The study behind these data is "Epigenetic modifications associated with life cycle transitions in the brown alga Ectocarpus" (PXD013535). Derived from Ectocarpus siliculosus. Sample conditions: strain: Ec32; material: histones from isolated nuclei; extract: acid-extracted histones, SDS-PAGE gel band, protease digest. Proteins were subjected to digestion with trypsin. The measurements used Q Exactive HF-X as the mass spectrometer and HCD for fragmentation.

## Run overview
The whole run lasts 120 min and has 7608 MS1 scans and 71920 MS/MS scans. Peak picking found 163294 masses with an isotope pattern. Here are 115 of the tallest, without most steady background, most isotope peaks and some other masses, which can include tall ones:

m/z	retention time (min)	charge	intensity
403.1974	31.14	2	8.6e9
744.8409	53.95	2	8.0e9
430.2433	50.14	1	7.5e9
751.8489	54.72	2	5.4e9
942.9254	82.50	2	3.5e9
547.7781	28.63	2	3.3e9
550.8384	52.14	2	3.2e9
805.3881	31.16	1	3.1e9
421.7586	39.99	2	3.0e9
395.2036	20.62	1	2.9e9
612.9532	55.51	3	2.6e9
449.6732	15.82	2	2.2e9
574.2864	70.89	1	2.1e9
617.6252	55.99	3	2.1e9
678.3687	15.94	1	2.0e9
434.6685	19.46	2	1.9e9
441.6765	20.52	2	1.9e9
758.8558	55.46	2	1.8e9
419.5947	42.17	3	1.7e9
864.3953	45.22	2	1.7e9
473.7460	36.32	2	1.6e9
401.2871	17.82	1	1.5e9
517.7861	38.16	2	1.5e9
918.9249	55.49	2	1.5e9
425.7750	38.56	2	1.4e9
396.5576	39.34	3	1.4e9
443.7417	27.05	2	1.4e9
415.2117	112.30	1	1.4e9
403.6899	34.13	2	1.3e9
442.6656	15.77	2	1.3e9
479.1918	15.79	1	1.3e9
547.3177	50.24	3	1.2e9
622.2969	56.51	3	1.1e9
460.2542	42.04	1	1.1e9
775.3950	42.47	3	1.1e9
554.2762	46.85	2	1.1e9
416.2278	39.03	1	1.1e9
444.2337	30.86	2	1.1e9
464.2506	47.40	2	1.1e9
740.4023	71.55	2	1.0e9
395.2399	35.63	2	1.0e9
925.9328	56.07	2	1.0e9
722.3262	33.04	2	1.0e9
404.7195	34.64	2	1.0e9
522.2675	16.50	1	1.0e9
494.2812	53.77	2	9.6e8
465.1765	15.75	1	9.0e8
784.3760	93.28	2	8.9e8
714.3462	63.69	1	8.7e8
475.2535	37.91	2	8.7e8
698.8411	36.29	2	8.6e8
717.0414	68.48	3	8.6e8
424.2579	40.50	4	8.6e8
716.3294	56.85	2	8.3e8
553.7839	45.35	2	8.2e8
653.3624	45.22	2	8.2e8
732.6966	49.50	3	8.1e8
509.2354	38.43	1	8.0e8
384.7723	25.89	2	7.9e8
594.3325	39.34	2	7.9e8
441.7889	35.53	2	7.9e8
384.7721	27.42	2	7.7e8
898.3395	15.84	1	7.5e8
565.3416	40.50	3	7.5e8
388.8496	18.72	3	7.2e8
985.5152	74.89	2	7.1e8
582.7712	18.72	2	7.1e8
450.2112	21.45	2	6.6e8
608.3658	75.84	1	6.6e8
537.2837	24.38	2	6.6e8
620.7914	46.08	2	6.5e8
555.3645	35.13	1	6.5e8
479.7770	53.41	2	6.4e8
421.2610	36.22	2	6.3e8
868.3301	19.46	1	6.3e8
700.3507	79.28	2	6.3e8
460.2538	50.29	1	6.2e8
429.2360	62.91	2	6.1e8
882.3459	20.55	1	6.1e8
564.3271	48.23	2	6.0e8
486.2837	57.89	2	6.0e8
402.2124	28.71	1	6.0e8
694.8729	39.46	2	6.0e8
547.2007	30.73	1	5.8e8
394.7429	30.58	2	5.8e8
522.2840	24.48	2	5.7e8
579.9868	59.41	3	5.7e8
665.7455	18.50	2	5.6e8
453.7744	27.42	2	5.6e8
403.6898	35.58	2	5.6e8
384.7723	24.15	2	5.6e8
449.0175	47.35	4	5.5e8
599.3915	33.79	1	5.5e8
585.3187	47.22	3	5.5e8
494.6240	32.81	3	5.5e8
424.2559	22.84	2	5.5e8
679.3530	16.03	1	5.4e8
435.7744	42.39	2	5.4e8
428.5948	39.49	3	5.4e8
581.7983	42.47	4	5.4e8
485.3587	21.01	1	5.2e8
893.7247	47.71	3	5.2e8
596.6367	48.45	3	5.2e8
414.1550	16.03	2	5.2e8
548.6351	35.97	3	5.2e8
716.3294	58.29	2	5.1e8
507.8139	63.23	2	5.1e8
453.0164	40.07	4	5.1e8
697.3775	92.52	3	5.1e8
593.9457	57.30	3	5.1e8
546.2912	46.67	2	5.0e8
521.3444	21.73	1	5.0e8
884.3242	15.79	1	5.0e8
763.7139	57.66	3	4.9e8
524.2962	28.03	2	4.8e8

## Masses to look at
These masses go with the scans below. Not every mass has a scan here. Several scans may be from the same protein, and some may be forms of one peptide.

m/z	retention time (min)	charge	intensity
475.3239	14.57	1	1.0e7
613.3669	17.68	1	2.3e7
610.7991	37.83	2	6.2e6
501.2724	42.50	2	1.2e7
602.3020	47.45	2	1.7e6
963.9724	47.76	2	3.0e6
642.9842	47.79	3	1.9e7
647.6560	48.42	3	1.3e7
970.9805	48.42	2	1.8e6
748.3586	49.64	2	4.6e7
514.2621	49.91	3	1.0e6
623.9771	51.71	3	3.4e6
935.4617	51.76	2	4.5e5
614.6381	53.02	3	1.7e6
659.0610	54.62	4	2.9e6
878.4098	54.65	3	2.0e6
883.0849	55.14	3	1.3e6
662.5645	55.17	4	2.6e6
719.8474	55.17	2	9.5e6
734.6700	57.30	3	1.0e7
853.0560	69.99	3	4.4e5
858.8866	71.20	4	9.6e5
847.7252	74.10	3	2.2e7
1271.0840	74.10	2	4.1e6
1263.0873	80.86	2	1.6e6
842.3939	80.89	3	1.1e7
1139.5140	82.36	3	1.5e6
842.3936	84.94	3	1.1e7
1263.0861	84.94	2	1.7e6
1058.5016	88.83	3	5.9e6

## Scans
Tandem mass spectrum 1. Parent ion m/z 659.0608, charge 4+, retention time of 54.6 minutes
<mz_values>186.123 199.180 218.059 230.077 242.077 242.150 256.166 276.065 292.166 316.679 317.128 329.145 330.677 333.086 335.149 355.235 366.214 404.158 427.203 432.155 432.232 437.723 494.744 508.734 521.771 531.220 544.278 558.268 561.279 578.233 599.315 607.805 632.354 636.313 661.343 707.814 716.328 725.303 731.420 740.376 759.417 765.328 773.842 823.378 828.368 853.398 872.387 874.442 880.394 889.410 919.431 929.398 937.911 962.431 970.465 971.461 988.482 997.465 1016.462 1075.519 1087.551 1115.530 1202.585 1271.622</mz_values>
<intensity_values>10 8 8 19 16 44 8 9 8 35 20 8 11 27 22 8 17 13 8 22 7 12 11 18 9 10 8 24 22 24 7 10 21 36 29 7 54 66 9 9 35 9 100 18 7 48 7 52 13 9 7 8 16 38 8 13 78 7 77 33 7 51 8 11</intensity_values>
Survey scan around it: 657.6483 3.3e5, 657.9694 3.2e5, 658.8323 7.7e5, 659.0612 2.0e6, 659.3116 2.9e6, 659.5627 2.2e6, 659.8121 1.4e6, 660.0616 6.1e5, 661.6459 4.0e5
Best match: FQREVVDNVDC[+57.0215]GVVYKFNEC[+57.0215]R 99%
From: Adhesin domain-containing protein (Esi_0024_0144, D8LJ91)
What each peak is:
mz,ion
335.149,y2
578.233,y4
725.303,y5
853.398,y6
427.203,y6²⁺
1016.462,y7
508.734,y7²⁺
1115.530,y8
558.268,y8²⁺
607.805,y9²⁺
1271.622,y10
636.313,y10²⁺
716.328,y11²⁺
773.842,y12²⁺
823.378,y13²⁺
880.394,y14²⁺
937.911,y15²⁺
432.232,b3
561.279,b4
330.677,b5²⁺
759.417,b6
874.442,b7
437.723,b7²⁺
988.482,b8
494.744,b8²⁺
1087.551,b9
544.278,b9²⁺
1202.585,b10
707.814,y11-NH3²⁺
765.328,y12-NH3²⁺
929.398,y15-NH3²⁺
970.465,b8-H2O
971.461,b8-NH3
731.420,a6
218.059,int. C[+57.0215]G
230.077,int. DN
256.166,int. GVV
276.065,int. DC[+57.0215]
292.166,int. YK
317.128,int. C[+57.0215]GV
329.145,int. VDN
333.086,int. DC[+57.0215]G
432.155,int. VDC[+57.0215]G

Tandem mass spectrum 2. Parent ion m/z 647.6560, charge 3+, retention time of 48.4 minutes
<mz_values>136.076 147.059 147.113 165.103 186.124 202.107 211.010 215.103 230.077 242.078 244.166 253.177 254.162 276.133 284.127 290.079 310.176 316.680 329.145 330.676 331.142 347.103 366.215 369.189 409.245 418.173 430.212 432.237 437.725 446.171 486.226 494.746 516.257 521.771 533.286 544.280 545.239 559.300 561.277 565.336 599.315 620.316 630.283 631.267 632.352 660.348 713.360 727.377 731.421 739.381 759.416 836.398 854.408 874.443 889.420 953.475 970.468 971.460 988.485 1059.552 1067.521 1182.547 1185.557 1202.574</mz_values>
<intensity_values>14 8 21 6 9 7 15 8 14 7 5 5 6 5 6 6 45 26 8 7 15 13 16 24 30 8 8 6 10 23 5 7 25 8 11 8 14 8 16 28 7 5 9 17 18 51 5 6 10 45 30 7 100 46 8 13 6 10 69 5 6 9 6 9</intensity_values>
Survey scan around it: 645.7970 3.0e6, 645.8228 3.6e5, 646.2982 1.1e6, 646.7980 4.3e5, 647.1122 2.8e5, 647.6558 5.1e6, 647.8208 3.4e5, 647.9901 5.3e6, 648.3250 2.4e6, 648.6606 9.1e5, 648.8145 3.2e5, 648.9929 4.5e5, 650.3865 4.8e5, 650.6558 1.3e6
Relative to scan 1, the neutral mass is about 692.27 Da lighter. The peaks in common include scan 1's b5²⁺, b6, b7, b7²⁺, b8, b8²⁺, b9²⁺ and b10.
Best match: FQREVVDNVDC[+71.0371]GVVYK 90%
From: Adhesin domain-containing protein (Esi_0024_0144, D8LJ91)
What each peak is:
mz,ion
147.113,y1
310.176,y2
409.245,y3
565.336,y5
739.381,y6
854.408,y7
953.475,y8
1067.521,y9
1182.547,y10
276.133,b2
432.237,b3
561.277,b4
660.348,b5
330.676,b5²⁺
759.416,b6
874.443,b7
437.725,b7²⁺
988.485,b8
494.746,b8²⁺
544.280,b9²⁺
1202.574,b10
836.398,y7-H2O
970.468,b8-H2O
971.460,b8-NH3
1185.557,b10-NH3
889.420,b15-NH3²⁺
533.286,a4
632.352,a5
731.421,a6
215.103,int. VD
230.077,int. DN
290.079,int. DC[+71.0371]
329.145,int. VDN
331.142,int. C[+71.0371]GV
347.103,int. DC[+71.0371]G
430.212,int. C[+71.0371]GVV
446.171,int. VDC[+71.0371]G
136.076,Imm-Y

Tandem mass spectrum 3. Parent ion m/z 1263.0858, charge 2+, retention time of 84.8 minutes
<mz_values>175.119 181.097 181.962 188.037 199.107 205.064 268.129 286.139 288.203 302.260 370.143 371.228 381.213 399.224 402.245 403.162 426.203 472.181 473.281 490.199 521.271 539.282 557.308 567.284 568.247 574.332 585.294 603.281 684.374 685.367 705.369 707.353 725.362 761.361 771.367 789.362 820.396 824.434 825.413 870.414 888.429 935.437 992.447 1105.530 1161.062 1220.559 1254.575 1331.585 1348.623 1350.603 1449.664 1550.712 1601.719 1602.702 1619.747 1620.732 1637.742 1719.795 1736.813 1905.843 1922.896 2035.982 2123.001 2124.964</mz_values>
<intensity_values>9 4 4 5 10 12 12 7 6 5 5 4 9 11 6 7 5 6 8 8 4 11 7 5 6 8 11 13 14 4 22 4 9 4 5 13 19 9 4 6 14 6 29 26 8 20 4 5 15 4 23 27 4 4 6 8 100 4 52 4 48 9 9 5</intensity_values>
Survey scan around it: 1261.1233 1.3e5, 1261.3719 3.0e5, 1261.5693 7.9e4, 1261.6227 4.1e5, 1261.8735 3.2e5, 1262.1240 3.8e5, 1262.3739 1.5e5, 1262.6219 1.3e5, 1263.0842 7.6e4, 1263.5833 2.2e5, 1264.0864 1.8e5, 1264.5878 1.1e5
Best match: GM[+15.9949]PTSLWVSTTQDLGDDMTANLR 99%
From: Adhesin domain-containing protein (Esi_0024_0144, D8LJ91)
What each peak is:
mz,ion
175.119,y1
288.203,y2
402.245,y3
473.281,y4
574.332,y5
705.369,y6
820.396,y7
935.437,y8
992.447,y9
1105.530,y10
1220.559,y11
1348.623,y12
1449.664,y13
1550.712,y14
1637.742,y15
1736.813,y16
1922.896,y17
2035.982,y18
2123.001,y19
1161.062,y21²⁺
205.064,b2
403.162,b4
490.199,b5
603.281,b6
789.362,b7
888.429,b8
557.308,y5-NH3
1331.585,y12-NH3
1619.747,y15-H2O
1620.732,y15-NH3
1719.795,y16-NH3
1905.843,y17-NH3
472.181,b5-H2O
539.282,b6-CH4SO
725.362,b7-CH4SO
824.434,b8-CH4SO
870.414,b8-H2O
761.361,a7
1254.575,prec-NH3²⁺
181.097,int. PT-H2O
199.107,int. PT
268.129,int. PTS-H2O
286.139,int. PTS
399.224,int. PTSL
684.374,int. PTSLWV

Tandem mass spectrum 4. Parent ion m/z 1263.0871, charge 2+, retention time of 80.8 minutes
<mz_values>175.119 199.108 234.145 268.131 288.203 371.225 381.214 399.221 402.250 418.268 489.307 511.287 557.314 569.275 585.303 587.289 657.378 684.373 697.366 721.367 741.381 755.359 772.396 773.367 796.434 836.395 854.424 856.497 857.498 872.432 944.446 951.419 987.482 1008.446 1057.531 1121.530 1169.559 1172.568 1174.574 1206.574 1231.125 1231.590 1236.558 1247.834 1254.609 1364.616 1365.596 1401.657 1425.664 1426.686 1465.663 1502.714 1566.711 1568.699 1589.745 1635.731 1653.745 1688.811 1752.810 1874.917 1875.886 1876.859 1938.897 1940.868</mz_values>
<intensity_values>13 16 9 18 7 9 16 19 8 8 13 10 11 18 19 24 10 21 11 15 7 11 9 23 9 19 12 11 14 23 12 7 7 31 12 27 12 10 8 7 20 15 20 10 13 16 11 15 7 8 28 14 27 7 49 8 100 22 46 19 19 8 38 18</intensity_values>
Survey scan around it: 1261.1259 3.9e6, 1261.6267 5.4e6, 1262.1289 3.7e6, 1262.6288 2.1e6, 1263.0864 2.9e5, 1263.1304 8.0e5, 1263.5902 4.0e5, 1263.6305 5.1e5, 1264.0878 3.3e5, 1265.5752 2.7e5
Same precursor as scan 3, but 4 min earlier. A modification may sit on another residue here, which would move the fragments between the two sites. Recurring here: scan 3's y1, y2 and y3.
Best match: GMPTSLWVSTTQDLGDDM[+15.9949]TANLR 99%
From: Adhesin domain-containing protein (Esi_0024_0144, D8LJ91)
What each peak is:
mz,ion
175.119,y1
288.203,y2
402.250,y3
721.367,y6
836.395,y7
951.419,y8
1008.446,y9
1121.530,y10
1236.558,y11
1364.616,y12
1465.663,y13
1566.711,y14
1653.745,y15
1752.810,y16
1938.897,y17
587.289,b6
773.367,b7
872.432,b8
772.396,y7-CH4SO
944.446,y9-CH4SO
1057.531,y10-CH4SO
1401.657,y13-CH4SO
1502.714,y14-CH4SO
1589.745,y15-CH4SO
1635.731,y15-H2O
1688.811,y16-CH4SO
569.275,b6-H2O
755.359,b7-H2O
854.424,b8-H2O
199.108,int. PT
585.303,int. PTSLW
684.373,int. PTSLWV

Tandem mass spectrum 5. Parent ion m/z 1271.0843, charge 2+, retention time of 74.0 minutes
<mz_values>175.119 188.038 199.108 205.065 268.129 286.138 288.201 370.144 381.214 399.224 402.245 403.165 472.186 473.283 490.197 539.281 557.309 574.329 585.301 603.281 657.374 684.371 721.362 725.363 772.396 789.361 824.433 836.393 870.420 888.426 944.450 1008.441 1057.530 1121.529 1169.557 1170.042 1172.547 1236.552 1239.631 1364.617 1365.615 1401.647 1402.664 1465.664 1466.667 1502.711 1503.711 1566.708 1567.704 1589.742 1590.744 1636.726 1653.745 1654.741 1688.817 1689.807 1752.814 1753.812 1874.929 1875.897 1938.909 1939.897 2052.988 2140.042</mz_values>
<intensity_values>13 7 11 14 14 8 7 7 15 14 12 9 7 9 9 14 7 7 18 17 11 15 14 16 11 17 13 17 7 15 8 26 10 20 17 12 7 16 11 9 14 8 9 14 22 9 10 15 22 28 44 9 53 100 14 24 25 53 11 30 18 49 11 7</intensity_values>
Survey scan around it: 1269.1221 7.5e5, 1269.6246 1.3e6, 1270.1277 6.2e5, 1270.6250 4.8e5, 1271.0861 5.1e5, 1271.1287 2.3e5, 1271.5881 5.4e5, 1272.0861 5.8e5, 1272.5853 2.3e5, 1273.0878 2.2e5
Relative to scan 4, this peptide measures about 15.99 Da heavier. Shared peaks include scan 4's y10, y11, y12, y13, y14, y15, y16 and y17. Shifted by that mass: that scan's b6 to 603.281, b7 to 789.361, b8 to 888.426.
Best match: GM[+15.9949]PTSLWVSTTQDLGDDM[+15.9949]TANLR 99%
From: Adhesin domain-containing protein (Esi_0024_0144, D8LJ91)
What each peak is:
mz,ion
175.119,y1
288.201,y2
402.245,y3
473.283,y4
574.329,y5
721.362,y6
836.393,y7
1008.441,y9
1121.529,y10
1236.552,y11
1364.617,y12
1465.664,y13
1566.708,y14
1653.745,y15
1752.814,y16
1938.909,y17
205.065,b2
403.165,b4
490.197,b5
603.281,b6
789.361,b7
888.426,b8
1590.744,b15
557.309,y5-NH3
772.396,y7-CH4SO
944.450,y9-CH4SO
1057.530,y10-CH4SO
1502.711,y14-CH4SO
1589.742,y15-CH4SO
1636.726,y15-NH3
1688.817,y16-CH4SO
472.186,b5-H2O
539.281,b6-CH4SO
725.363,b7-CH4SO
824.433,b8-CH4SO
870.420,b8-H2O
268.129,int. PTS-H2O
286.138,int. PTS
399.224,int. PTSL
585.301,int. PTSLW
684.371,int. PTSLWV
1365.615,y12 M+1
1466.667,y13 M+1
1503.711,y14-CH4SO M+1
1567.704,y14 M+1
1654.741,y15 M+1
1689.807,y16-CH4SO M+1

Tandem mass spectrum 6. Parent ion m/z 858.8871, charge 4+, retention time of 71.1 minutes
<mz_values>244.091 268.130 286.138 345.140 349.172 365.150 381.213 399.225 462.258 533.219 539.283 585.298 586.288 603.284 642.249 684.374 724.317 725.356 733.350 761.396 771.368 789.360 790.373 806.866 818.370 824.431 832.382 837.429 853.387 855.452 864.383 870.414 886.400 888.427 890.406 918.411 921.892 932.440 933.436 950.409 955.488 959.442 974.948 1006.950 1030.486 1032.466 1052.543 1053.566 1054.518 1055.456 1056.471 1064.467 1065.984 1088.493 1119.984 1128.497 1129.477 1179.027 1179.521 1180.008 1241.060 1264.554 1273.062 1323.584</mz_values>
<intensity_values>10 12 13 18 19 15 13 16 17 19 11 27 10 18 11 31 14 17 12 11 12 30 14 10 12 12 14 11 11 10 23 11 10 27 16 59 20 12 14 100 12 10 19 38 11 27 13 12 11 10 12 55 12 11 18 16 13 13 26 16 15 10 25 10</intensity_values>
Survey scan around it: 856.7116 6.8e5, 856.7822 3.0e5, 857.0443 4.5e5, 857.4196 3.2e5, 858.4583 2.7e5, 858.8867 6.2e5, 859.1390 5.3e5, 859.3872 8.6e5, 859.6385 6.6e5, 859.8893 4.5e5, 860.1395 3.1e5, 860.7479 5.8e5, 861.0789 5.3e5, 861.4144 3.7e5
Best match: GM[+15.9949]PTSLWVSTTQDLGDDM[+31.9898]TANLRADMDIDSK 35%
From: Adhesin domain-containing protein (Esi_0024_0144, D8LJ91), if the peptide is right
What each peak is:
mz,ion
349.172,y3
462.258,y4
725.356,y13²⁺
806.866,y14²⁺
864.383,y15²⁺
921.892,y16²⁺
950.409,y17²⁺
1006.950,y18²⁺
1064.467,y19²⁺
1128.497,y20²⁺
1179.027,y21²⁺
1273.062,y23²⁺
603.284,b6
789.360,b7
888.427,b8
1032.466,y9-H2O
1055.456,y19-H2O²⁺
1119.984,y20-NH3²⁺
1264.554,y23-NH3²⁺
539.283,b6-CH4SO
824.431,b8-CH4SO
870.414,b8-H2O
244.091,int. QD
268.130,int. PTS-H2O
286.138,int. PTS
345.140,int. TQD
399.225,int. PTSL
684.374,int. PTSLWV
1179.521,y21²⁺ M+1

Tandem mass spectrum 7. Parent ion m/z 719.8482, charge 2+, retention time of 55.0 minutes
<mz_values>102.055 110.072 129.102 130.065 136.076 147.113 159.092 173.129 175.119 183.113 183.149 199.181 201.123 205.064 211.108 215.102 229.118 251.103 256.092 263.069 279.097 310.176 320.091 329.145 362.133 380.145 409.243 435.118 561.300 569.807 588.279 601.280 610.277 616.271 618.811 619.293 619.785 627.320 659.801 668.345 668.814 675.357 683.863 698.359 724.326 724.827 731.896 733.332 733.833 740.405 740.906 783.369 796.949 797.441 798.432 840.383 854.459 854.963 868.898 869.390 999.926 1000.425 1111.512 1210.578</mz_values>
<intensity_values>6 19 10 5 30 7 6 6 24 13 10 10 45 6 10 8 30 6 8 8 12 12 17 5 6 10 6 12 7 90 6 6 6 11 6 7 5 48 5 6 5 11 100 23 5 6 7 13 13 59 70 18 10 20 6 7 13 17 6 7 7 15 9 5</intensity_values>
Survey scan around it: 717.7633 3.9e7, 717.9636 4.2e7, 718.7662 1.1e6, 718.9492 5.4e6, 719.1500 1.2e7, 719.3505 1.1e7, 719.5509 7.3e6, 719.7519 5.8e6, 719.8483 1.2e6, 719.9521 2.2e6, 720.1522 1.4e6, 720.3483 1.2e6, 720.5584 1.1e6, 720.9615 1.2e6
Relative to scan 2, this peptide measures about 502.26 Da lighter. The peaks in common include that scan's y1, y2 and y3.
Best match: EVVDNVDCGVVYK 95%
From: Adhesin domain-containing protein (Esi_0024_0144, D8LJ91)
What each peak is:
mz,ion
147.113,y1
310.176,y2
409.243,y3
668.345,y6
783.369,y7
1111.512,y10
1210.578,y11
229.118,b2
129.102,y1-H2O
211.108,b2-H2O
102.055,a1
201.123,a2
136.076,Imm-Y

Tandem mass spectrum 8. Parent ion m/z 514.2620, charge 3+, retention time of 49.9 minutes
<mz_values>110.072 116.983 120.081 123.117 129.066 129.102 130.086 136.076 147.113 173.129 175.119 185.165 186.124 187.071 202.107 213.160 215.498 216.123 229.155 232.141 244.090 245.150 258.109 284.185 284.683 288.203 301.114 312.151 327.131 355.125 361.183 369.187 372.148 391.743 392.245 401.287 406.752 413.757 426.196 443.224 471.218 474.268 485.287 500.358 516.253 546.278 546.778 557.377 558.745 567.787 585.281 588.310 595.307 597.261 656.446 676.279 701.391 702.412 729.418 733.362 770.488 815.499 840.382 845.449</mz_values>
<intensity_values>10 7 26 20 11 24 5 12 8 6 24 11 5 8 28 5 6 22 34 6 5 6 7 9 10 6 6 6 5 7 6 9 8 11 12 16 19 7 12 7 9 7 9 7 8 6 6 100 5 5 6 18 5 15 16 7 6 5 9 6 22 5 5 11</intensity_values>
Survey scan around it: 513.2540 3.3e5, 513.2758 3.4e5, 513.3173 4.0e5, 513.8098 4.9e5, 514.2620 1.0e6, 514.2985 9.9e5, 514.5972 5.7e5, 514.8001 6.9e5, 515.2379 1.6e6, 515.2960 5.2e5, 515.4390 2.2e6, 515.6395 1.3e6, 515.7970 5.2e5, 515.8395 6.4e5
Best match: HSLSDGVGSLNLEGR 90%
From: Adhesin domain-containing protein (Esi_0024_0144, D8LJ91)
What each peak is:
mz,ion
175.119,y1
232.141,y2
361.183,y3
474.268,y4
588.310,y5
701.391,y6
845.449,y8
597.261,b6
840.382,b9
110.072,Imm-H

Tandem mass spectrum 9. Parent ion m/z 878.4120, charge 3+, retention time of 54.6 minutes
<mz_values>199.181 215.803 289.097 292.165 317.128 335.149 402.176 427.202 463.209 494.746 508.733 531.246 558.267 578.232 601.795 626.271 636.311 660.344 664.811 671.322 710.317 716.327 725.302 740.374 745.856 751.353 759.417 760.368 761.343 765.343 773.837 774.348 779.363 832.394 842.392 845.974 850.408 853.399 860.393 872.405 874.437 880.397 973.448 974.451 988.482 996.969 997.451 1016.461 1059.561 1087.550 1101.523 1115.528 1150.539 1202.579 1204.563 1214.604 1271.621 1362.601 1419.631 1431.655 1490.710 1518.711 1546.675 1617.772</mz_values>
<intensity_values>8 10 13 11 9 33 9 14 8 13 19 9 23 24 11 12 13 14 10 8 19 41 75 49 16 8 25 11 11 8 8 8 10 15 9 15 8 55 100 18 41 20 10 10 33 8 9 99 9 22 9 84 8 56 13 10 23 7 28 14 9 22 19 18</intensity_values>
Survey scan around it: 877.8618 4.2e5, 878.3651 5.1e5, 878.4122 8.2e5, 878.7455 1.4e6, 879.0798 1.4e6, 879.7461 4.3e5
The same neutral mass as scan 1, in a different charge state and at about the same time. Recurring here: that scan's y7²⁺, y8, y8²⁺, y10, y10²⁺, y11²⁺, y12²⁺ and y14²⁺.
Best match: FQREVVDNVDC[+57.0215]GVVYKFNEC[+57.0215]R 99%
From: Adhesin domain-containing protein (Esi_0024_0144, D8LJ91)
What each peak is:
mz,ion
335.149,y2
578.232,y4
725.302,y5
853.399,y6
427.202,y6²⁺
1016.461,y7
508.733,y7²⁺
1115.528,y8
558.267,y8²⁺
1214.604,y9
1271.621,y10
636.311,y10²⁺
1431.655,y11
716.327,y11²⁺
1546.675,y12
773.837,y12²⁺
880.397,y14²⁺
660.344,b5
759.417,b6
874.437,b7
988.482,b8
494.746,b8²⁺
1087.550,b9
1202.579,b10
601.795,b10²⁺
1362.601,b11
1419.631,b12
710.317,b12²⁺
1518.711,b13
1617.772,b14
1059.561,a9
1490.710,a13
872.405,prec-H2O³⁺
292.165,int. YK
317.128,int. C[+57.0215]GV

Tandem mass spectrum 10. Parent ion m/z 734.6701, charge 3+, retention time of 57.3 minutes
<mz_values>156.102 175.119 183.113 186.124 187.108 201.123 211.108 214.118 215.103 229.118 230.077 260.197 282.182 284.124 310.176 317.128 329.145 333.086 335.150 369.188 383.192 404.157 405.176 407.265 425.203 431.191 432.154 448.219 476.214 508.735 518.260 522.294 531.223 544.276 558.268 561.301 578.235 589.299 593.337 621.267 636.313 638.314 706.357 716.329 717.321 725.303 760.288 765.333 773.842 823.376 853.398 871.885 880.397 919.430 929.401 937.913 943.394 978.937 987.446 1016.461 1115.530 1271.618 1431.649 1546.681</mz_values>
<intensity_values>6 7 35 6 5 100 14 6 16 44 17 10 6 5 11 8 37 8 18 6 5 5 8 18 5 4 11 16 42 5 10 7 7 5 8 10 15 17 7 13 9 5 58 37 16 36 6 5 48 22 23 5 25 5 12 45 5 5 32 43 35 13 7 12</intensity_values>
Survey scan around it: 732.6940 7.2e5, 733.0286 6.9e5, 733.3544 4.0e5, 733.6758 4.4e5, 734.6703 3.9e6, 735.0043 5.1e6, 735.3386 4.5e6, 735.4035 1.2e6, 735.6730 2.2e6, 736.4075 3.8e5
Against scan 1, the neutral mass is about 431.23 Da lighter. The peaks in common include that scan's y8²⁺, y10, y10²⁺, y11²⁺, y12²⁺, y13²⁺, y14²⁺ and y15²⁺.
Best match: EVVDNVDC[+57.0215]GVVYKFNEC[+57.0215]R 99%
From: Adhesin domain-containing protein (Esi_0024_0144, D8LJ91)
What each peak is:
mz,ion
175.119,y1
335.150,y2
578.235,y4
725.303,y5
853.398,y6
1016.461,y7
508.735,y7²⁺
1115.530,y8
558.268,y8²⁺
1271.618,y10
636.313,y10²⁺
1431.649,y11
716.329,y11²⁺
1546.681,y12
773.842,y12²⁺
823.376,y13²⁺
880.397,y14²⁺
937.913,y15²⁺
987.446,y16²⁺
229.118,b2
765.333,y12-NH3²⁺
871.885,y14-NH3²⁺
929.401,y15-NH3²⁺
978.937,y16-NH3²⁺
211.108,b2-H2O
310.176,b3-H2O
425.203,b4-H2O
638.314,b6-H2O
201.123,a2
186.124,int. NV-CO
187.108,int. VD-CO
214.118,int. NV
215.103,int. VD
230.077,int. DN
317.128,int. C[+57.0215]GV
329.145,int. VDN
333.086,int. DC[+57.0215]G
432.154,int. VDC[+57.0215]G

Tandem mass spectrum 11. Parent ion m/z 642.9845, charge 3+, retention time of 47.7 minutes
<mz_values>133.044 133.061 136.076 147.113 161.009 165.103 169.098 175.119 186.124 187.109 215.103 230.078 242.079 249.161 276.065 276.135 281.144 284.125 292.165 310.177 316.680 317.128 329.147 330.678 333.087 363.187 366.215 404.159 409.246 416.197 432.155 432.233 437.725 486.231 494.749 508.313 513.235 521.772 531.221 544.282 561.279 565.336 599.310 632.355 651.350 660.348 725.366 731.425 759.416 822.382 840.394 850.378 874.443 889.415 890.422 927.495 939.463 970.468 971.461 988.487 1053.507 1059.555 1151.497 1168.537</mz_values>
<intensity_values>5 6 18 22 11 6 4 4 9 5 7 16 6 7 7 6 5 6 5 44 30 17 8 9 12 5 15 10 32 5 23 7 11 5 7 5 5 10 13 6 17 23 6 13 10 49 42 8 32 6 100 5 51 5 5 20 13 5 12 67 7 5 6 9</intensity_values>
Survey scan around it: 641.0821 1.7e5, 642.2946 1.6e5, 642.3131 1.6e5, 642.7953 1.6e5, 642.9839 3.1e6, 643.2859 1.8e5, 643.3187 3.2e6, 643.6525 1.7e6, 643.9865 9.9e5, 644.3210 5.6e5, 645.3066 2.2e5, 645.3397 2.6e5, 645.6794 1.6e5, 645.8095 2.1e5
Relative to scan 2, the neutral mass is about 14.01 Da lighter. The peaks in common include scan 2's b7²⁺, b8, b8²⁺, b9²⁺, y1, y2, y3 and y5. Shifted by that mass: scan 2's y6 to 725.366, y7 to 840.394, y8 to 939.463, y9 to 1053.507, y10 to 1168.537.
Best match: FQREVVDNVDC[+57.0215]GVVYK 99%
From: Adhesin domain-containing protein (Esi_0024_0144, D8LJ91)
What each peak is:
mz,ion
147.113,y1
310.177,y2
409.246,y3
508.313,y4
565.336,y5
725.366,y6
363.187,y6²⁺
840.394,y7
939.463,y8
1053.507,y9
1168.537,y10
276.135,b2
432.233,b3
561.279,b4
281.144,b4²⁺
660.348,b5
330.678,b5²⁺
759.416,b6
874.443,b7
437.725,b7²⁺
988.487,b8
494.749,b8²⁺
544.282,b9²⁺
292.165,y2-H2O
822.382,y7-H2O
1151.497,y10-NH3
970.468,b8-H2O
971.461,b8-NH3
486.231,b8-NH3²⁺
632.355,a5
731.425,a6
187.109,int. VD-CO
215.103,int. VD
230.078,int. DN
276.065,int. DC[+57.0215]
317.128,int. C[+57.0215]GV
329.147,int. VDN
333.087,int. DC[+57.0215]G
416.197,int. C[+57.0215]GVV
432.155,int. VDC[+57.0215]G
133.044,Imm-C(cam)
136.076,Imm-Y

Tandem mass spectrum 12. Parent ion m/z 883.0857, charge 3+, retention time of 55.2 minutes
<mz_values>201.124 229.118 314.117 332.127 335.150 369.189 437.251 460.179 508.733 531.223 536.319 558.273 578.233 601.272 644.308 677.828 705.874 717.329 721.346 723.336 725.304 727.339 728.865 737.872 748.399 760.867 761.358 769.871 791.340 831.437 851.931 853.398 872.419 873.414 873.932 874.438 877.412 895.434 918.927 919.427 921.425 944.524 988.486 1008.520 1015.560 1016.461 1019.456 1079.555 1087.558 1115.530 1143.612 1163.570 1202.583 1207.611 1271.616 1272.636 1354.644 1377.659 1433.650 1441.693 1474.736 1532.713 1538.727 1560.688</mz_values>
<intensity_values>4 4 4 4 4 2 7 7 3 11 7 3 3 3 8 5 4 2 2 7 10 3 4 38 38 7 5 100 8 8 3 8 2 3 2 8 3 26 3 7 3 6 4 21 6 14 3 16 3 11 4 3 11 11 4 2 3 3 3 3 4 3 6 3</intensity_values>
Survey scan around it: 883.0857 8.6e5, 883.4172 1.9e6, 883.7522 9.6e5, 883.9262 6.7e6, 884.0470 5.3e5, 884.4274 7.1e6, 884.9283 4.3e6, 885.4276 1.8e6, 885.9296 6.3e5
Against scan 9, the neutral mass is about 14.02 Da heavier. The peaks in common include that scan's y4, y5, y6, y7, y7²⁺, y8, y8²⁺ and y10. Shifted by that mass, divided by the ion's charge: scan 9's b12 to 1433.650, b12²⁺ to 717.329, b13 to 1532.713, y12 to 1560.688.
Best match: FQREVVDNVD[+14.0157]C[+57.0215]GVVYKFNEC[+57.0215]R 95%
From: Adhesin domain-containing protein (Esi_0024_0144, D8LJ91)
What each peak is:
mz,ion
335.150,y2
578.233,y4
725.304,y5
853.398,y6
1016.461,y7
508.733,y7²⁺
1115.530,y8
558.273,y8²⁺
1271.616,y10
1560.688,y12
874.438,b7
988.486,b8
1087.558,b9
1433.650,b12
717.329,b12²⁺
1532.713,b13
877.412,prec-NH3³⁺
Likely interfering peptide: VEPSM[+15.9949]QAIM[+15.9949]PDVYVR/2 at m/z 883.93, with b2 229.118, y3 437.251, y4 536.319, y6 748.399, b8 872.419, y7 895.434, y8 1008.520, b9 1019.456, y9 1079.555, y10 1207.611, y11 1354.644, y13 1538.727

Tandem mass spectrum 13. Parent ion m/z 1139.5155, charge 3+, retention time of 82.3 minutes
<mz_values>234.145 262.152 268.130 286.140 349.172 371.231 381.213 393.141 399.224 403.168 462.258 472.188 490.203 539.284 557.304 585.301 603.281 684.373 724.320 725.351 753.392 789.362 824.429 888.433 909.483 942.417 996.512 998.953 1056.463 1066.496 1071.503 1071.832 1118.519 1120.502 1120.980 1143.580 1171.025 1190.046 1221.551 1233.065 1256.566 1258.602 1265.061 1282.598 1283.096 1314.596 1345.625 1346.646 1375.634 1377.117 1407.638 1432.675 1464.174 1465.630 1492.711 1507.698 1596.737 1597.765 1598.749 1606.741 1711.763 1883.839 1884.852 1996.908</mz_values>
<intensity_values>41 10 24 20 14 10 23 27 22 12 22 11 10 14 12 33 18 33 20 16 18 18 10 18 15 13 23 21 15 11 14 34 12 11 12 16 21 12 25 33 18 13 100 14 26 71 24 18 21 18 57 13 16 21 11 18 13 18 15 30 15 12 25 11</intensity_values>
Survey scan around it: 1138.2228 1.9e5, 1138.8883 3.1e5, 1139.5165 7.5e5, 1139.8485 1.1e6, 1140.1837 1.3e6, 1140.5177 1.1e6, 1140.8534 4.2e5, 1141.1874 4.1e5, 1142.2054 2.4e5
Against scan 5, the neutral mass is about 875.37 Da heavier. The peaks in common include scan 5's b4, b5, b6, b7 and b8. Moved by the same mass: scan 5's y6 to 1596.737 (y14 here), y7 to 1711.763 (y15 here), y9 to 1883.839 (y17 here), y10 to 1996.908 (y18 here).
Best match: GM[+15.9949]PTSLWVSTTQDLGDDMTANLRADM[+15.9949]DIDSK 98%
From: Adhesin domain-containing protein (Esi_0024_0144, D8LJ91)
What each peak is:
mz,ion
234.145,y2
349.172,y3
462.258,y4
724.320,y6
1066.496,y9
1596.737,y14
1711.763,y15
1883.839,y17
942.417,y17²⁺
1996.908,y18
998.953,y18²⁺
1056.463,y19²⁺
1120.502,y20²⁺
1171.025,y21²⁺
1221.551,y22²⁺
1265.061,y23²⁺
1314.596,y24²⁺
1407.638,y25²⁺
1464.174,y26²⁺
1507.698,y27²⁺
1606.741,y29²⁺
1071.503,y29³⁺
403.168,b4
490.203,b5
603.281,b6
789.362,b7
888.433,b8
1346.646,y12-H2O
1233.065,y23-CH4SO²⁺
1256.566,y23-NH3²⁺
1282.598,y24-CH4SO²⁺
1375.634,y25-CH4SO²⁺
1597.765,y29-H2O²⁺
472.188,b5-H2O
539.284,b6-CH4SO
824.429,b8-CH4SO
268.130,int. PTS-H2O
286.140,int. PTS
399.224,int. PTSL
585.301,int. PTSLW
684.373,int. PTSLWV
1071.832,y29³⁺ M+1
1283.096,y24-CH4SO²⁺ M+1
1884.852,y17 M+1

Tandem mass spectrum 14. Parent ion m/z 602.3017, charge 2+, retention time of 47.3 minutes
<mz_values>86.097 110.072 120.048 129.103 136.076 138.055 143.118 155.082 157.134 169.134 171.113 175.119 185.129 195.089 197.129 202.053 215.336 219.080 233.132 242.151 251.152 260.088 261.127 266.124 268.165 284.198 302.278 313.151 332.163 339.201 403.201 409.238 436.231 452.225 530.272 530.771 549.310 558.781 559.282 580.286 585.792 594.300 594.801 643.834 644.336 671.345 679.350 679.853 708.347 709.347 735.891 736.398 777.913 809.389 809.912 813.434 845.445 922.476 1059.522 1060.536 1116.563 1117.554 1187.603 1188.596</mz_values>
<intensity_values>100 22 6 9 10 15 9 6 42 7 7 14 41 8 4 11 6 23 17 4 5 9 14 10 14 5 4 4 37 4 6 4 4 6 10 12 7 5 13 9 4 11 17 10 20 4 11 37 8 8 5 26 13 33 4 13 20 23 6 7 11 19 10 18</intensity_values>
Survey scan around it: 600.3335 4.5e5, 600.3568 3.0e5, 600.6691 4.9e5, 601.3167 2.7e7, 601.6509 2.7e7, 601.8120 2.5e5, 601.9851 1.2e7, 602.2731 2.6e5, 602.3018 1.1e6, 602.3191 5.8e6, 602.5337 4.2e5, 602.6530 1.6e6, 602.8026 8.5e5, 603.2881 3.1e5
Best match: unidentified

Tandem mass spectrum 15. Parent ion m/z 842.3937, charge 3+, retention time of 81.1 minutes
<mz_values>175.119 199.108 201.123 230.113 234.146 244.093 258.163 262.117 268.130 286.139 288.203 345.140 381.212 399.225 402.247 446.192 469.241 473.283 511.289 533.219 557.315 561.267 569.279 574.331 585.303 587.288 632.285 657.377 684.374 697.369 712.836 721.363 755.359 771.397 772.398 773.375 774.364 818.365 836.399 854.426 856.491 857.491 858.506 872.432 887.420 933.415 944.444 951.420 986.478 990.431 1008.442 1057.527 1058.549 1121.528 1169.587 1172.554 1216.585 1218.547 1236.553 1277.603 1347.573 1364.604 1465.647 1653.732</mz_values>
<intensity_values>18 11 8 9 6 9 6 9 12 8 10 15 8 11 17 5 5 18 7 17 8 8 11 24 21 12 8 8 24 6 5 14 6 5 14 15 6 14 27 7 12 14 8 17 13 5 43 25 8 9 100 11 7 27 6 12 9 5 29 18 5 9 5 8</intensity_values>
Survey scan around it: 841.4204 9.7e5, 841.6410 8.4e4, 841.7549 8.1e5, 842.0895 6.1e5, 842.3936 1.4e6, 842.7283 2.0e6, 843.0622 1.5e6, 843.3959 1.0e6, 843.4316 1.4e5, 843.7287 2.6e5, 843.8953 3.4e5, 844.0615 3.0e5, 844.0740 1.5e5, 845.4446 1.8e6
Same neutral mass as scan 4, in a different charge state and at about the same time. Shared peaks include that scan's y7, y8, y9, y10, y11, y12, y13 and y15.
Best match: GMPTSLWVSTTQDLGDDM[+15.9949]TANLR 99%
From: Adhesin domain-containing protein (Esi_0024_0144, D8LJ91)
What each peak is:
mz,ion
175.119,y1
288.203,y2
402.247,y3
473.283,y4
574.331,y5
721.363,y6
836.399,y7
951.420,y8
1008.442,y9
1121.528,y10
561.267,y10²⁺
1236.553,y11
1364.604,y12
1465.647,y13
1653.732,y15
587.288,b6
773.375,b7
872.432,b8
772.398,y7-CH4SO
887.420,y8-CH4SO
933.415,y8-H2O
944.444,y9-CH4SO
990.431,y9-H2O
1057.527,y10-CH4SO
1172.554,y11-CH4SO
1218.547,y11-H2O
1347.573,y12-NH3
818.365,y15-H2O²⁺
569.279,b6-H2O
755.359,b7-H2O
854.426,b8-H2O
199.108,int. PT
201.123,int. SL
230.113,int. TQ
244.093,int. QD
268.130,int. PTS-H2O
286.139,int. PTS
345.140,int. TQD
399.225,int. PTSL
446.192,int. TTQD
585.303,int. PTSLW
684.374,int. PTSLWV

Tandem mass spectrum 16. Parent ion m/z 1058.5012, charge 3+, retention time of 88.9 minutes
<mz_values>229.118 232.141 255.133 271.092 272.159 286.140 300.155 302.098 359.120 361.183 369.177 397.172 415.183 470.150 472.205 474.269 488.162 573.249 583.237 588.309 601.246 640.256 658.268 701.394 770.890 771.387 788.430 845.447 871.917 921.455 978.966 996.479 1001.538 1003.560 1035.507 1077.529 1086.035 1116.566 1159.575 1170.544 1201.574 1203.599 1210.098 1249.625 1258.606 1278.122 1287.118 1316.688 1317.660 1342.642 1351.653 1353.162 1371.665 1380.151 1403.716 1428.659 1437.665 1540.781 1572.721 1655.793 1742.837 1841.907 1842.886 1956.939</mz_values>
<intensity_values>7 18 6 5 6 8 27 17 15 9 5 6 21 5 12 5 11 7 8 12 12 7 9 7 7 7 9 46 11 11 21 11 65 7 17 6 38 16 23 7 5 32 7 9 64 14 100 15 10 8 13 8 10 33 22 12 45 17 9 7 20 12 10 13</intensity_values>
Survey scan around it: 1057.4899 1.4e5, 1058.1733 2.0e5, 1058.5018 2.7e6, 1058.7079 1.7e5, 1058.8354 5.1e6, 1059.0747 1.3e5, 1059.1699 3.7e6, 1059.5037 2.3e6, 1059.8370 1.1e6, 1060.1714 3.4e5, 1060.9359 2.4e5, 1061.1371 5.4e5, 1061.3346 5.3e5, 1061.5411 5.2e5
Against scan 8, the neutral mass is about 1632.72 Da heavier. Recurring here: that scan's y2, y3, y4, y5, y6 and y8.
Best match: DALN[+0.9840]GEGPTFTIDVSDHSLSDGVGSLNLEGR 99%
From: Adhesin domain-containing protein (Esi_0024_0144, D8LJ91)
What each peak is:
mz,ion
232.141,y2
361.183,y3
474.269,y4
588.309,y5
701.394,y6
788.430,y7
845.447,y8
1001.538,y10
1116.566,y11
1203.599,y12
1316.688,y13
1403.716,y14
1540.781,y15
770.890,y15²⁺
1655.793,y16
1742.837,y17
871.917,y17²⁺
1841.907,y18
921.455,y18²⁺
1956.939,y19
978.966,y19²⁺
1035.507,y20²⁺
1086.035,y21²⁺
1159.575,y22²⁺
1210.098,y23²⁺
1258.606,y24²⁺
1287.118,y25²⁺
1351.653,y26²⁺
1380.151,y27²⁺
1437.665,y28²⁺
996.479,y29³⁺
300.155,b3
415.183,b4
472.205,b5
601.246,b6
658.268,b7
1077.529,y21-NH3²⁺
1201.574,y23-NH3²⁺
1249.625,y24-H2O²⁺
1278.122,y25-H2O²⁺
1342.642,y26-H2O²⁺
1371.665,y27-NH3²⁺
1428.659,y28-H2O²⁺
397.172,b4-H2O
583.237,b6-H2O
640.256,b7-H2O
272.159,a3
573.249,a6
229.118,int. LN[+0.9840]
286.140,int. LN[+0.9840]G
302.098,int. N[+0.9840]GE
359.120,int. N[+0.9840]GEG
771.387,y15²⁺ M+1

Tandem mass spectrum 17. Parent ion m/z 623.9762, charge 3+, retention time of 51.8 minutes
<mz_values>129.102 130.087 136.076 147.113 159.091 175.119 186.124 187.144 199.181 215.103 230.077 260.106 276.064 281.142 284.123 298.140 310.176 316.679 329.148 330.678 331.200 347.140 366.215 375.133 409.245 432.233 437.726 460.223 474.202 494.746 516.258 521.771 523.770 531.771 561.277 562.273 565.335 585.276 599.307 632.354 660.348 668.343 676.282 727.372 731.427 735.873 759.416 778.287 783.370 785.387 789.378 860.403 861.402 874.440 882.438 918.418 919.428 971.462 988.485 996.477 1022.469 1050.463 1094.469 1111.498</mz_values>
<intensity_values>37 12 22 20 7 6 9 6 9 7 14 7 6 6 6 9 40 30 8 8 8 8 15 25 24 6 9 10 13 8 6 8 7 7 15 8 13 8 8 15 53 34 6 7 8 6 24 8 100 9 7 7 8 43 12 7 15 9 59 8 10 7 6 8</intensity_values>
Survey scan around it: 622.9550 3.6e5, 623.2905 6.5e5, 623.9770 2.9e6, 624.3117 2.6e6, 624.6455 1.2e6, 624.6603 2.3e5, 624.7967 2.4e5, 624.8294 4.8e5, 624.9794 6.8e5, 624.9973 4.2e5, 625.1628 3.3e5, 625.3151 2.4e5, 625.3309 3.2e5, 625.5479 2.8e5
Compared with scan 11, the neutral mass is about 57.02 Da lighter. The peaks in common include that scan's b7, b7²⁺, b8, b8²⁺, y1, y2, y3 and y5. Moved by the same mass: scan 11's y6 to 668.343, y7 to 783.370, y8 to 882.438, y9 to 996.477.
Best match: FQREVVDNVDCGVVYK 99%
From: Adhesin domain-containing protein (Esi_0024_0144, D8LJ91)
What each peak is:
mz,ion
147.113,y1
310.176,y2
409.245,y3
565.335,y5
668.343,y6
783.370,y7
882.438,y8
996.477,y9
432.233,b3
561.277,b4
281.142,b4²⁺
660.348,b5
330.678,b5²⁺
759.416,b6
874.440,b7
437.726,b7²⁺
988.485,b8
494.746,b8²⁺
129.102,y1-H2O
130.087,y1-NH3
789.378,y14-NH3²⁺
971.462,b8-NH3
632.354,a5
215.103,int. VD
230.077,int. DN
260.106,int. CGV
276.064,int. DCG
329.148,int. VDN
375.133,int. VDCG
136.076,Imm-Y

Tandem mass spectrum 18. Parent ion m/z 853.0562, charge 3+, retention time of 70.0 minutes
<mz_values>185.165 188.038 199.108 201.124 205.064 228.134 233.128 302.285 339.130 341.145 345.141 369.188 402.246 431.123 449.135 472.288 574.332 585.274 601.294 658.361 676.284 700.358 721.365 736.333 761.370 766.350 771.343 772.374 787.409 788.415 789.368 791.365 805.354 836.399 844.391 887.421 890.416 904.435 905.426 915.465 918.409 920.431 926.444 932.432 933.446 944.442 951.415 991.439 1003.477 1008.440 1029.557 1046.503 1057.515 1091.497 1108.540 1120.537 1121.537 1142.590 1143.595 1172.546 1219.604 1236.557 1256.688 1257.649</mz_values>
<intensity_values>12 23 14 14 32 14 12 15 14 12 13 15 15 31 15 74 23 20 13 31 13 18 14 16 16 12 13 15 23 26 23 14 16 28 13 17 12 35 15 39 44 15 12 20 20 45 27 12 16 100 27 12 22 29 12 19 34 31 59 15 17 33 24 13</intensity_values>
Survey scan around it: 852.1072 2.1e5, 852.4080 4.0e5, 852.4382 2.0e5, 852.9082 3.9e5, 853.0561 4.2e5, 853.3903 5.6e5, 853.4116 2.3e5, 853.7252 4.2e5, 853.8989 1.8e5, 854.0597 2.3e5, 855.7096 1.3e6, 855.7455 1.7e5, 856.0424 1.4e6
Relative to scan 5, the neutral mass is about 15.99 Da heavier. Recurring here: scan 5's y3, y5, y6, y7, y9, y10 and y11. Shifted by that mass: that scan's b7 to 805.354, b8 to 904.435.
Best match: GMPTSLW[+31.9898]VSTTQDLGDDM[+15.9949]TANLR 50%; alternatively GM[+31.9898]PTSLWVSTTQDLGDDM[+15.9949]TANLR 35%
From: Adhesin domain-containing protein (Esi_0024_0144, D8LJ91)
What each peak is under the best match:
mz,ion
402.246,y3
574.332,y5
721.365,y6
836.399,y7
951.415,y8
1008.440,y9
1121.537,y10
1236.557,y11
805.354,b7
904.435,b8
991.439,b9
887.421,y8-CH4SO
944.442,y9-CH4SO
1172.546,y11-CH4SO
345.141,int. TQD

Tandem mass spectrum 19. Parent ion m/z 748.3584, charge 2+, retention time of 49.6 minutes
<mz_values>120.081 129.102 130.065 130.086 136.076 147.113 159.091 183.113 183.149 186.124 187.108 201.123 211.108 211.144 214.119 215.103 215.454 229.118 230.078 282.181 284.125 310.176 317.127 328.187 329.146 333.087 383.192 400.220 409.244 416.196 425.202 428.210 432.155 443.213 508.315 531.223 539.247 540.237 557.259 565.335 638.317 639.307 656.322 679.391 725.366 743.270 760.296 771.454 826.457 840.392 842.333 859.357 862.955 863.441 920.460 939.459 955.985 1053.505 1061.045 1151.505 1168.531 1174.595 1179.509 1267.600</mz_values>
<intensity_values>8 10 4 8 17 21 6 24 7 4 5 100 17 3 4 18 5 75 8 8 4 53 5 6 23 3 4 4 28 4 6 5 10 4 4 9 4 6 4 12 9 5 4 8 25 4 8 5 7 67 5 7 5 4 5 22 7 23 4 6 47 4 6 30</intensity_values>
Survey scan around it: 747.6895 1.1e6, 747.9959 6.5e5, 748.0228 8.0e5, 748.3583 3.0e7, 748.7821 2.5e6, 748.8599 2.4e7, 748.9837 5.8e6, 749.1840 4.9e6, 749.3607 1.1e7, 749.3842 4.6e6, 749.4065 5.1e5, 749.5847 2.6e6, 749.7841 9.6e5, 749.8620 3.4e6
Against scan 7, this peptide measures about 57.02 Da heavier. Recurring here: scan 7's b2, y1, y2 and y3. Shifted by that mass: that scan's y6 to 725.366, y7 to 840.392, y10 to 1168.531, y11 to 1267.600.
Best match: EVVDNVDC[+57.0215]GVVYK 99%
From: Adhesin domain-containing protein (Esi_0024_0144, D8LJ91)
What each peak is:
mz,ion
147.113,y1
310.176,y2
409.244,y3
508.315,y4
565.335,y5
725.366,y6
840.392,y7
939.459,y8
1053.505,y9
1168.531,y10
1267.600,y11
229.118,b2
328.187,b3
443.213,b4
557.259,b5
656.322,b6
129.102,y1-H2O
130.086,y1-NH3
1151.505,y10-NH3
211.108,b2-H2O
425.202,b4-H2O
539.247,b5-H2O
638.317,b6-H2O
201.123,a2
186.124,int. NV-CO
187.108,int. VD-CO
214.119,int. NV
215.103,int. VD
230.078,int. DN
317.127,int. C[+57.0215]GV
329.146,int. VDN
333.087,int. DC[+57.0215]G
416.196,int. C[+57.0215]GVV
432.155,int. VDC[+57.0215]G
136.076,Imm-Y

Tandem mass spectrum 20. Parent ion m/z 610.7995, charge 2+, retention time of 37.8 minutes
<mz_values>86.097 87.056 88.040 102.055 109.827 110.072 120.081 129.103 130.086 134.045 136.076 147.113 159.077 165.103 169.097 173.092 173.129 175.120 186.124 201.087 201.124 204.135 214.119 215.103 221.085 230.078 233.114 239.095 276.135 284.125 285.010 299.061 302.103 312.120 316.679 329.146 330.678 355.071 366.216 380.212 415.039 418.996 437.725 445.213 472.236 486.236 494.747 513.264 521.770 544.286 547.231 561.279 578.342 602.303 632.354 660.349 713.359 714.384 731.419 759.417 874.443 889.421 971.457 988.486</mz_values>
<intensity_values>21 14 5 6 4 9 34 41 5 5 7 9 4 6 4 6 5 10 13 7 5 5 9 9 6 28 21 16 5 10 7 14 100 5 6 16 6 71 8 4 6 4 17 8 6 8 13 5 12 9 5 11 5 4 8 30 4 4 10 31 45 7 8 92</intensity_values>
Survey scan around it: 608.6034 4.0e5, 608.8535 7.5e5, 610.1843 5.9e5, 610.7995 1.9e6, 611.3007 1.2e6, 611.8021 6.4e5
Relative to scan 17, this peptide measures about 649.32 Da lighter. The peaks in common include scan 17's b4, b5, b5²⁺, b6, b7, b7²⁺, b8 and b8²⁺. Shifted by that mass: scan 17's y7 to 134.045 (y1 here), y8 to 233.114 (y2 here).
Best match: FQREVVDNVD 99%
From: Adhesin domain-containing protein (Esi_0024_0144, D8LJ91)
What each peak is:
mz,ion
134.045,y1
233.114,y2
276.135,b2
561.279,b4
660.349,b5
330.678,b5²⁺
759.417,b6
380.212,b6²⁺
874.443,b7
437.725,b7²⁺
988.486,b8
494.747,b8²⁺
544.286,b9²⁺
215.103,y2-H2O
329.146,y3-H2O
971.457,b8-NH3
486.236,b8-NH3²⁺
632.354,a5
731.419,a6
87.056,Imm-N
88.040,Imm-D
102.055,Imm-E
120.081,Imm-F

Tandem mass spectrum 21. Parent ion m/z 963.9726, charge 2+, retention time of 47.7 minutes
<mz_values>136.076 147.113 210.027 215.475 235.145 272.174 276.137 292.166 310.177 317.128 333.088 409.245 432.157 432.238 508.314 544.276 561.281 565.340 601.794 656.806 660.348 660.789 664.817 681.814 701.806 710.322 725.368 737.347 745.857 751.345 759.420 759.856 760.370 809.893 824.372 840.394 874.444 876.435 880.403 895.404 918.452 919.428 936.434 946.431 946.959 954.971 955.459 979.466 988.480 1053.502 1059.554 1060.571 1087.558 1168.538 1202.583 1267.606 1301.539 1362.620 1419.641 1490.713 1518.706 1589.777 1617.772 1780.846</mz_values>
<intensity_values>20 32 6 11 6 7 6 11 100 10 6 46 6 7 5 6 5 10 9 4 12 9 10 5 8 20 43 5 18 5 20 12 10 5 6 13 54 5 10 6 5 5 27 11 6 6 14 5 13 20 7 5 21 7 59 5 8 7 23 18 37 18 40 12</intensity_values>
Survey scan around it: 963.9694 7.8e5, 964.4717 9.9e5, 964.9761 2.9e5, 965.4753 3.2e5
Same neutral mass as scan 11, at another charge and at about the same time. Recurring here: scan 11's y2, y3, y4, y5, y6, y7, y9 and y10.
Best match: FQREVVDNVDC[+57.0215]GVVYK 99%
From: Adhesin domain-containing protein (Esi_0024_0144, D8LJ91)
What each peak is:
mz,ion
147.113,y1
310.177,y2
409.245,y3
508.314,y4
565.340,y5
725.368,y6
840.394,y7
1053.502,y9
1168.538,y10
1267.606,y11
276.137,b2
432.238,b3
561.281,b4
660.348,b5
759.420,b6
874.444,b7
988.480,b8
1087.558,b9
544.276,b9²⁺
1202.583,b10
601.794,b10²⁺
1362.620,b11
681.814,b11²⁺
1419.641,b12
710.322,b12²⁺
1518.706,b13
759.856,b13²⁺
1617.772,b14
1780.846,b15
292.166,y2-H2O
701.806,b12-NH3²⁺
751.345,b13-NH3²⁺
1490.713,a13
1589.777,a14
954.971,prec-H2O²⁺
955.459,prec-NH3²⁺
317.128,int. C[+57.0215]GV
333.088,int. DC[+57.0215]G
432.157,int. VDC[+57.0215]G
136.076,Imm-Y

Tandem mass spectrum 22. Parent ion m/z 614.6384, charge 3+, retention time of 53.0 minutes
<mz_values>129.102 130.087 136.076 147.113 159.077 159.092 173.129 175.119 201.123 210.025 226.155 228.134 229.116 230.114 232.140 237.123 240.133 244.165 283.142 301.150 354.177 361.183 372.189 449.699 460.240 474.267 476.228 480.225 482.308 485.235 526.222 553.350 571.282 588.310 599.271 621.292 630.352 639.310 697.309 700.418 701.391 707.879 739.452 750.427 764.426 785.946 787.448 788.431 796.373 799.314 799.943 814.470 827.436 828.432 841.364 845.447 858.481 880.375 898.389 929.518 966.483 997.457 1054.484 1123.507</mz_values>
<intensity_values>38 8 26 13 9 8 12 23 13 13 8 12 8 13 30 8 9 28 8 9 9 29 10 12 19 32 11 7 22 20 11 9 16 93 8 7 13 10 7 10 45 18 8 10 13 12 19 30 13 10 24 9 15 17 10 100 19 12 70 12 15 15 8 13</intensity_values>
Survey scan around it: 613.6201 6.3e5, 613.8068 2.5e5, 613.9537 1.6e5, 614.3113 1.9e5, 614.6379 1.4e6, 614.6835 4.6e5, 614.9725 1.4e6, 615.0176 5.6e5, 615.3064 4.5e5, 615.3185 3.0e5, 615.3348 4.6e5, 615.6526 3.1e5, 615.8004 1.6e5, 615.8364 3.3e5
Compared with scan 8, this peptide measures about 301.13 Da heavier. Recurring here: that scan's y1, y2, y3, y4, y5, y6 and y8. Moved by the same mass: that scan's b6 to 898.389 (b9 here).
Best match: VSDHSLSDGVGSLNLEGR 99%
From: Adhesin domain-containing protein (Esi_0024_0144, D8LJ91)
What each peak is:
mz,ion
175.119,y1
232.140,y2
361.183,y3
474.267,y4
588.310,y5
701.391,y6
788.431,y7
845.447,y8
526.222,b5
639.310,b6
841.364,b8
898.389,b9
449.699,b9²⁺
997.457,b10
1054.484,b11
571.282,y5-NH3
827.436,y8-H2O
880.375,b9-H2O
1123.507,b12-H2O
173.129,int. SL-CO
201.123,int. SL
228.134,int. LN
301.150,int. GVGS
372.189,int. GSLN

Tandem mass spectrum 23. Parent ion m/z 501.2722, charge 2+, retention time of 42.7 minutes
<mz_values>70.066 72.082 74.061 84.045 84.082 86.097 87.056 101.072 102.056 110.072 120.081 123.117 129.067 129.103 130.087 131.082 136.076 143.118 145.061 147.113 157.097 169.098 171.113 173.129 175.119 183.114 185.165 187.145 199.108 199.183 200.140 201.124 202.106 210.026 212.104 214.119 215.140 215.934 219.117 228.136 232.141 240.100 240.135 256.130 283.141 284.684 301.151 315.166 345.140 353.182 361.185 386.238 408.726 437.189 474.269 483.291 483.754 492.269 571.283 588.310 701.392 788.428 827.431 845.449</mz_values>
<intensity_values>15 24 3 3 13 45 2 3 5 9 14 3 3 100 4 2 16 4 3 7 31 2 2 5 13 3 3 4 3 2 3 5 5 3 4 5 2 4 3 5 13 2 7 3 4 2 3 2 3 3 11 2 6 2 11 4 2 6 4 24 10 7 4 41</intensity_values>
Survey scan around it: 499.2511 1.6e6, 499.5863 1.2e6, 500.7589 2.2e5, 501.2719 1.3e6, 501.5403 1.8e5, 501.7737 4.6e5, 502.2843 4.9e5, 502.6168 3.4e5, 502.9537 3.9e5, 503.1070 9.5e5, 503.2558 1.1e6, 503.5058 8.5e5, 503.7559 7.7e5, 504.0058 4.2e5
Compared with scan 8, the neutral mass is about 539.23 Da lighter. Shared peaks include that scan's y1, y2, y3, y4, y5, y6 and y8. Shifted by that mass: scan 8's b9 to 301.151 (b4 here).
Best match: GVGSLNLEGR 99%
From: Adhesin domain-containing protein (Esi_0024_0144, D8LJ91)
What each peak is:
mz,ion
175.119,y1
232.141,y2
361.185,y3
474.269,y4
588.310,y5
701.392,y6
788.428,y7
845.449,y8
157.097,b2
214.119,b3
301.151,b4
827.431,b9
571.283,y5-NH3
283.141,b4-H2O
129.103,a2
492.269,prec-H2O²⁺
145.061,int. GS
173.129,int. SL-CO
183.114,int. SL-H2O
200.140,int. LN-CO
201.124,int. SL
228.136,int. LN
315.166,int. SLN
72.082,Imm-V
84.045,Imm-E-H2O
86.097,Imm-L/I
87.056,Imm-N
102.056,Imm-E

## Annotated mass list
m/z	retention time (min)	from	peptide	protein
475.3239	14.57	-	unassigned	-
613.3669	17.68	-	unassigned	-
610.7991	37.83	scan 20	FQREVVDNVD	Adhesin domain-containing protein (D8LJ91)
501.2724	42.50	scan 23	GVGSLNLEGR	Adhesin domain-containing protein (D8LJ91)
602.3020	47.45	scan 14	unassigned	-
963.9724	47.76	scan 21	FQREVVDNVDC[+57.0215]GVVYK	Adhesin domain-containing protein (D8LJ91)
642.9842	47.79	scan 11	FQREVVDNVDC[+57.0215]GVVYK	Adhesin domain-containing protein (D8LJ91)
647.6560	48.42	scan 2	FQREVVDNVDC[+71.0371]GVVYK	Adhesin domain-containing protein (D8LJ91)
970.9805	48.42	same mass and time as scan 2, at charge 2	FQREVVDNVDC[+71.0371]GVVYK	Adhesin domain-containing protein (D8LJ91)
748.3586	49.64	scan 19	EVVDNVDC[+57.0215]GVVYK	Adhesin domain-containing protein (D8LJ91)
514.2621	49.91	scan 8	HSLSDGVGSLNLEGR	Adhesin domain-containing protein (D8LJ91)
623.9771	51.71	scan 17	FQREVVDNVDCGVVYK	Adhesin domain-containing protein (D8LJ91)
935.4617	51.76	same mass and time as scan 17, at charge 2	FQREVVDNVDCGVVYK	Adhesin domain-containing protein (D8LJ91)
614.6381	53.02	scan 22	VSDHSLSDGVGSLNLEGR	Adhesin domain-containing protein (D8LJ91)
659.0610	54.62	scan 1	FQREVVDNVDC[+57.0215]GVVYKFNEC[+57.0215]R	Adhesin domain-containing protein (D8LJ91)
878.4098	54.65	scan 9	FQREVVDNVDC[+57.0215]GVVYKFNEC[+57.0215]R	Adhesin domain-containing protein (D8LJ91)
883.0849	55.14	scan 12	FQREVVDNVD[+14.0157]C[+57.0215]GVVYKFNEC[+57.0215]R	Adhesin domain-containing protein (D8LJ91)
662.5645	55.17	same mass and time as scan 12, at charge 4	FQREVVDNVD[+14.0157]C[+57.0215]GVVYKFNEC[+57.0215]R	Adhesin domain-containing protein (D8LJ91)
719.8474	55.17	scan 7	EVVDNVDCGVVYK	Adhesin domain-containing protein (D8LJ91)
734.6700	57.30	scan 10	EVVDNVDC[+57.0215]GVVYKFNEC[+57.0215]R	Adhesin domain-containing protein (D8LJ91)
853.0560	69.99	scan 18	GMPTSLW[+31.9898]VSTTQDLGDDM[+15.9949]TANLR (site uncertain)	Adhesin domain-containing protein (D8LJ91)
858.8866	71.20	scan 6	GM[+15.9949]PTSLWVSTTQDLGDDM[+31.9898]TANLRADMDIDSK (only a guess)	Adhesin domain-containing protein (D8LJ91), if the peptide is right
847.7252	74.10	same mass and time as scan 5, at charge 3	GM[+15.9949]PTSLWVSTTQDLGDDM[+15.9949]TANLR	Adhesin domain-containing protein (D8LJ91)
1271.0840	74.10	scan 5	GM[+15.9949]PTSLWVSTTQDLGDDM[+15.9949]TANLR	Adhesin domain-containing protein (D8LJ91)
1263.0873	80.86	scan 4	GMPTSLWVSTTQDLGDDM[+15.9949]TANLR	Adhesin domain-containing protein (D8LJ91)
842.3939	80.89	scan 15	GMPTSLWVSTTQDLGDDM[+15.9949]TANLR	Adhesin domain-containing protein (D8LJ91)
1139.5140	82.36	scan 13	GM[+15.9949]PTSLWVSTTQDLGDDMTANLRADM[+15.9949]DIDSK	Adhesin domain-containing protein (D8LJ91)
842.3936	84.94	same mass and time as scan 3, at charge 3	GM[+15.9949]PTSLWVSTTQDLGDDMTANLR	Adhesin domain-containing protein (D8LJ91)
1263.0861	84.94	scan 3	GM[+15.9949]PTSLWVSTTQDLGDDMTANLR	Adhesin domain-containing protein (D8LJ91)
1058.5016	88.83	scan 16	DALN[+0.9840]GEGPTFTIDVSDHSLSDGVGSLNLEGR	Adhesin domain-containing protein (D8LJ91)

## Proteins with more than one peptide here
- Scans 1, 2, 3, 4, 5, 7, 8, 9, 10, 11, 12, 13, 15, 16, 17, 18, 19, 20, 21, 22 and 23: 11 peptides of Adhesin domain-containing protein (Esi_0024_0144, D8LJ91). These scans cover residues 47-129 of its 292 residues. Scan 6 may belong here too.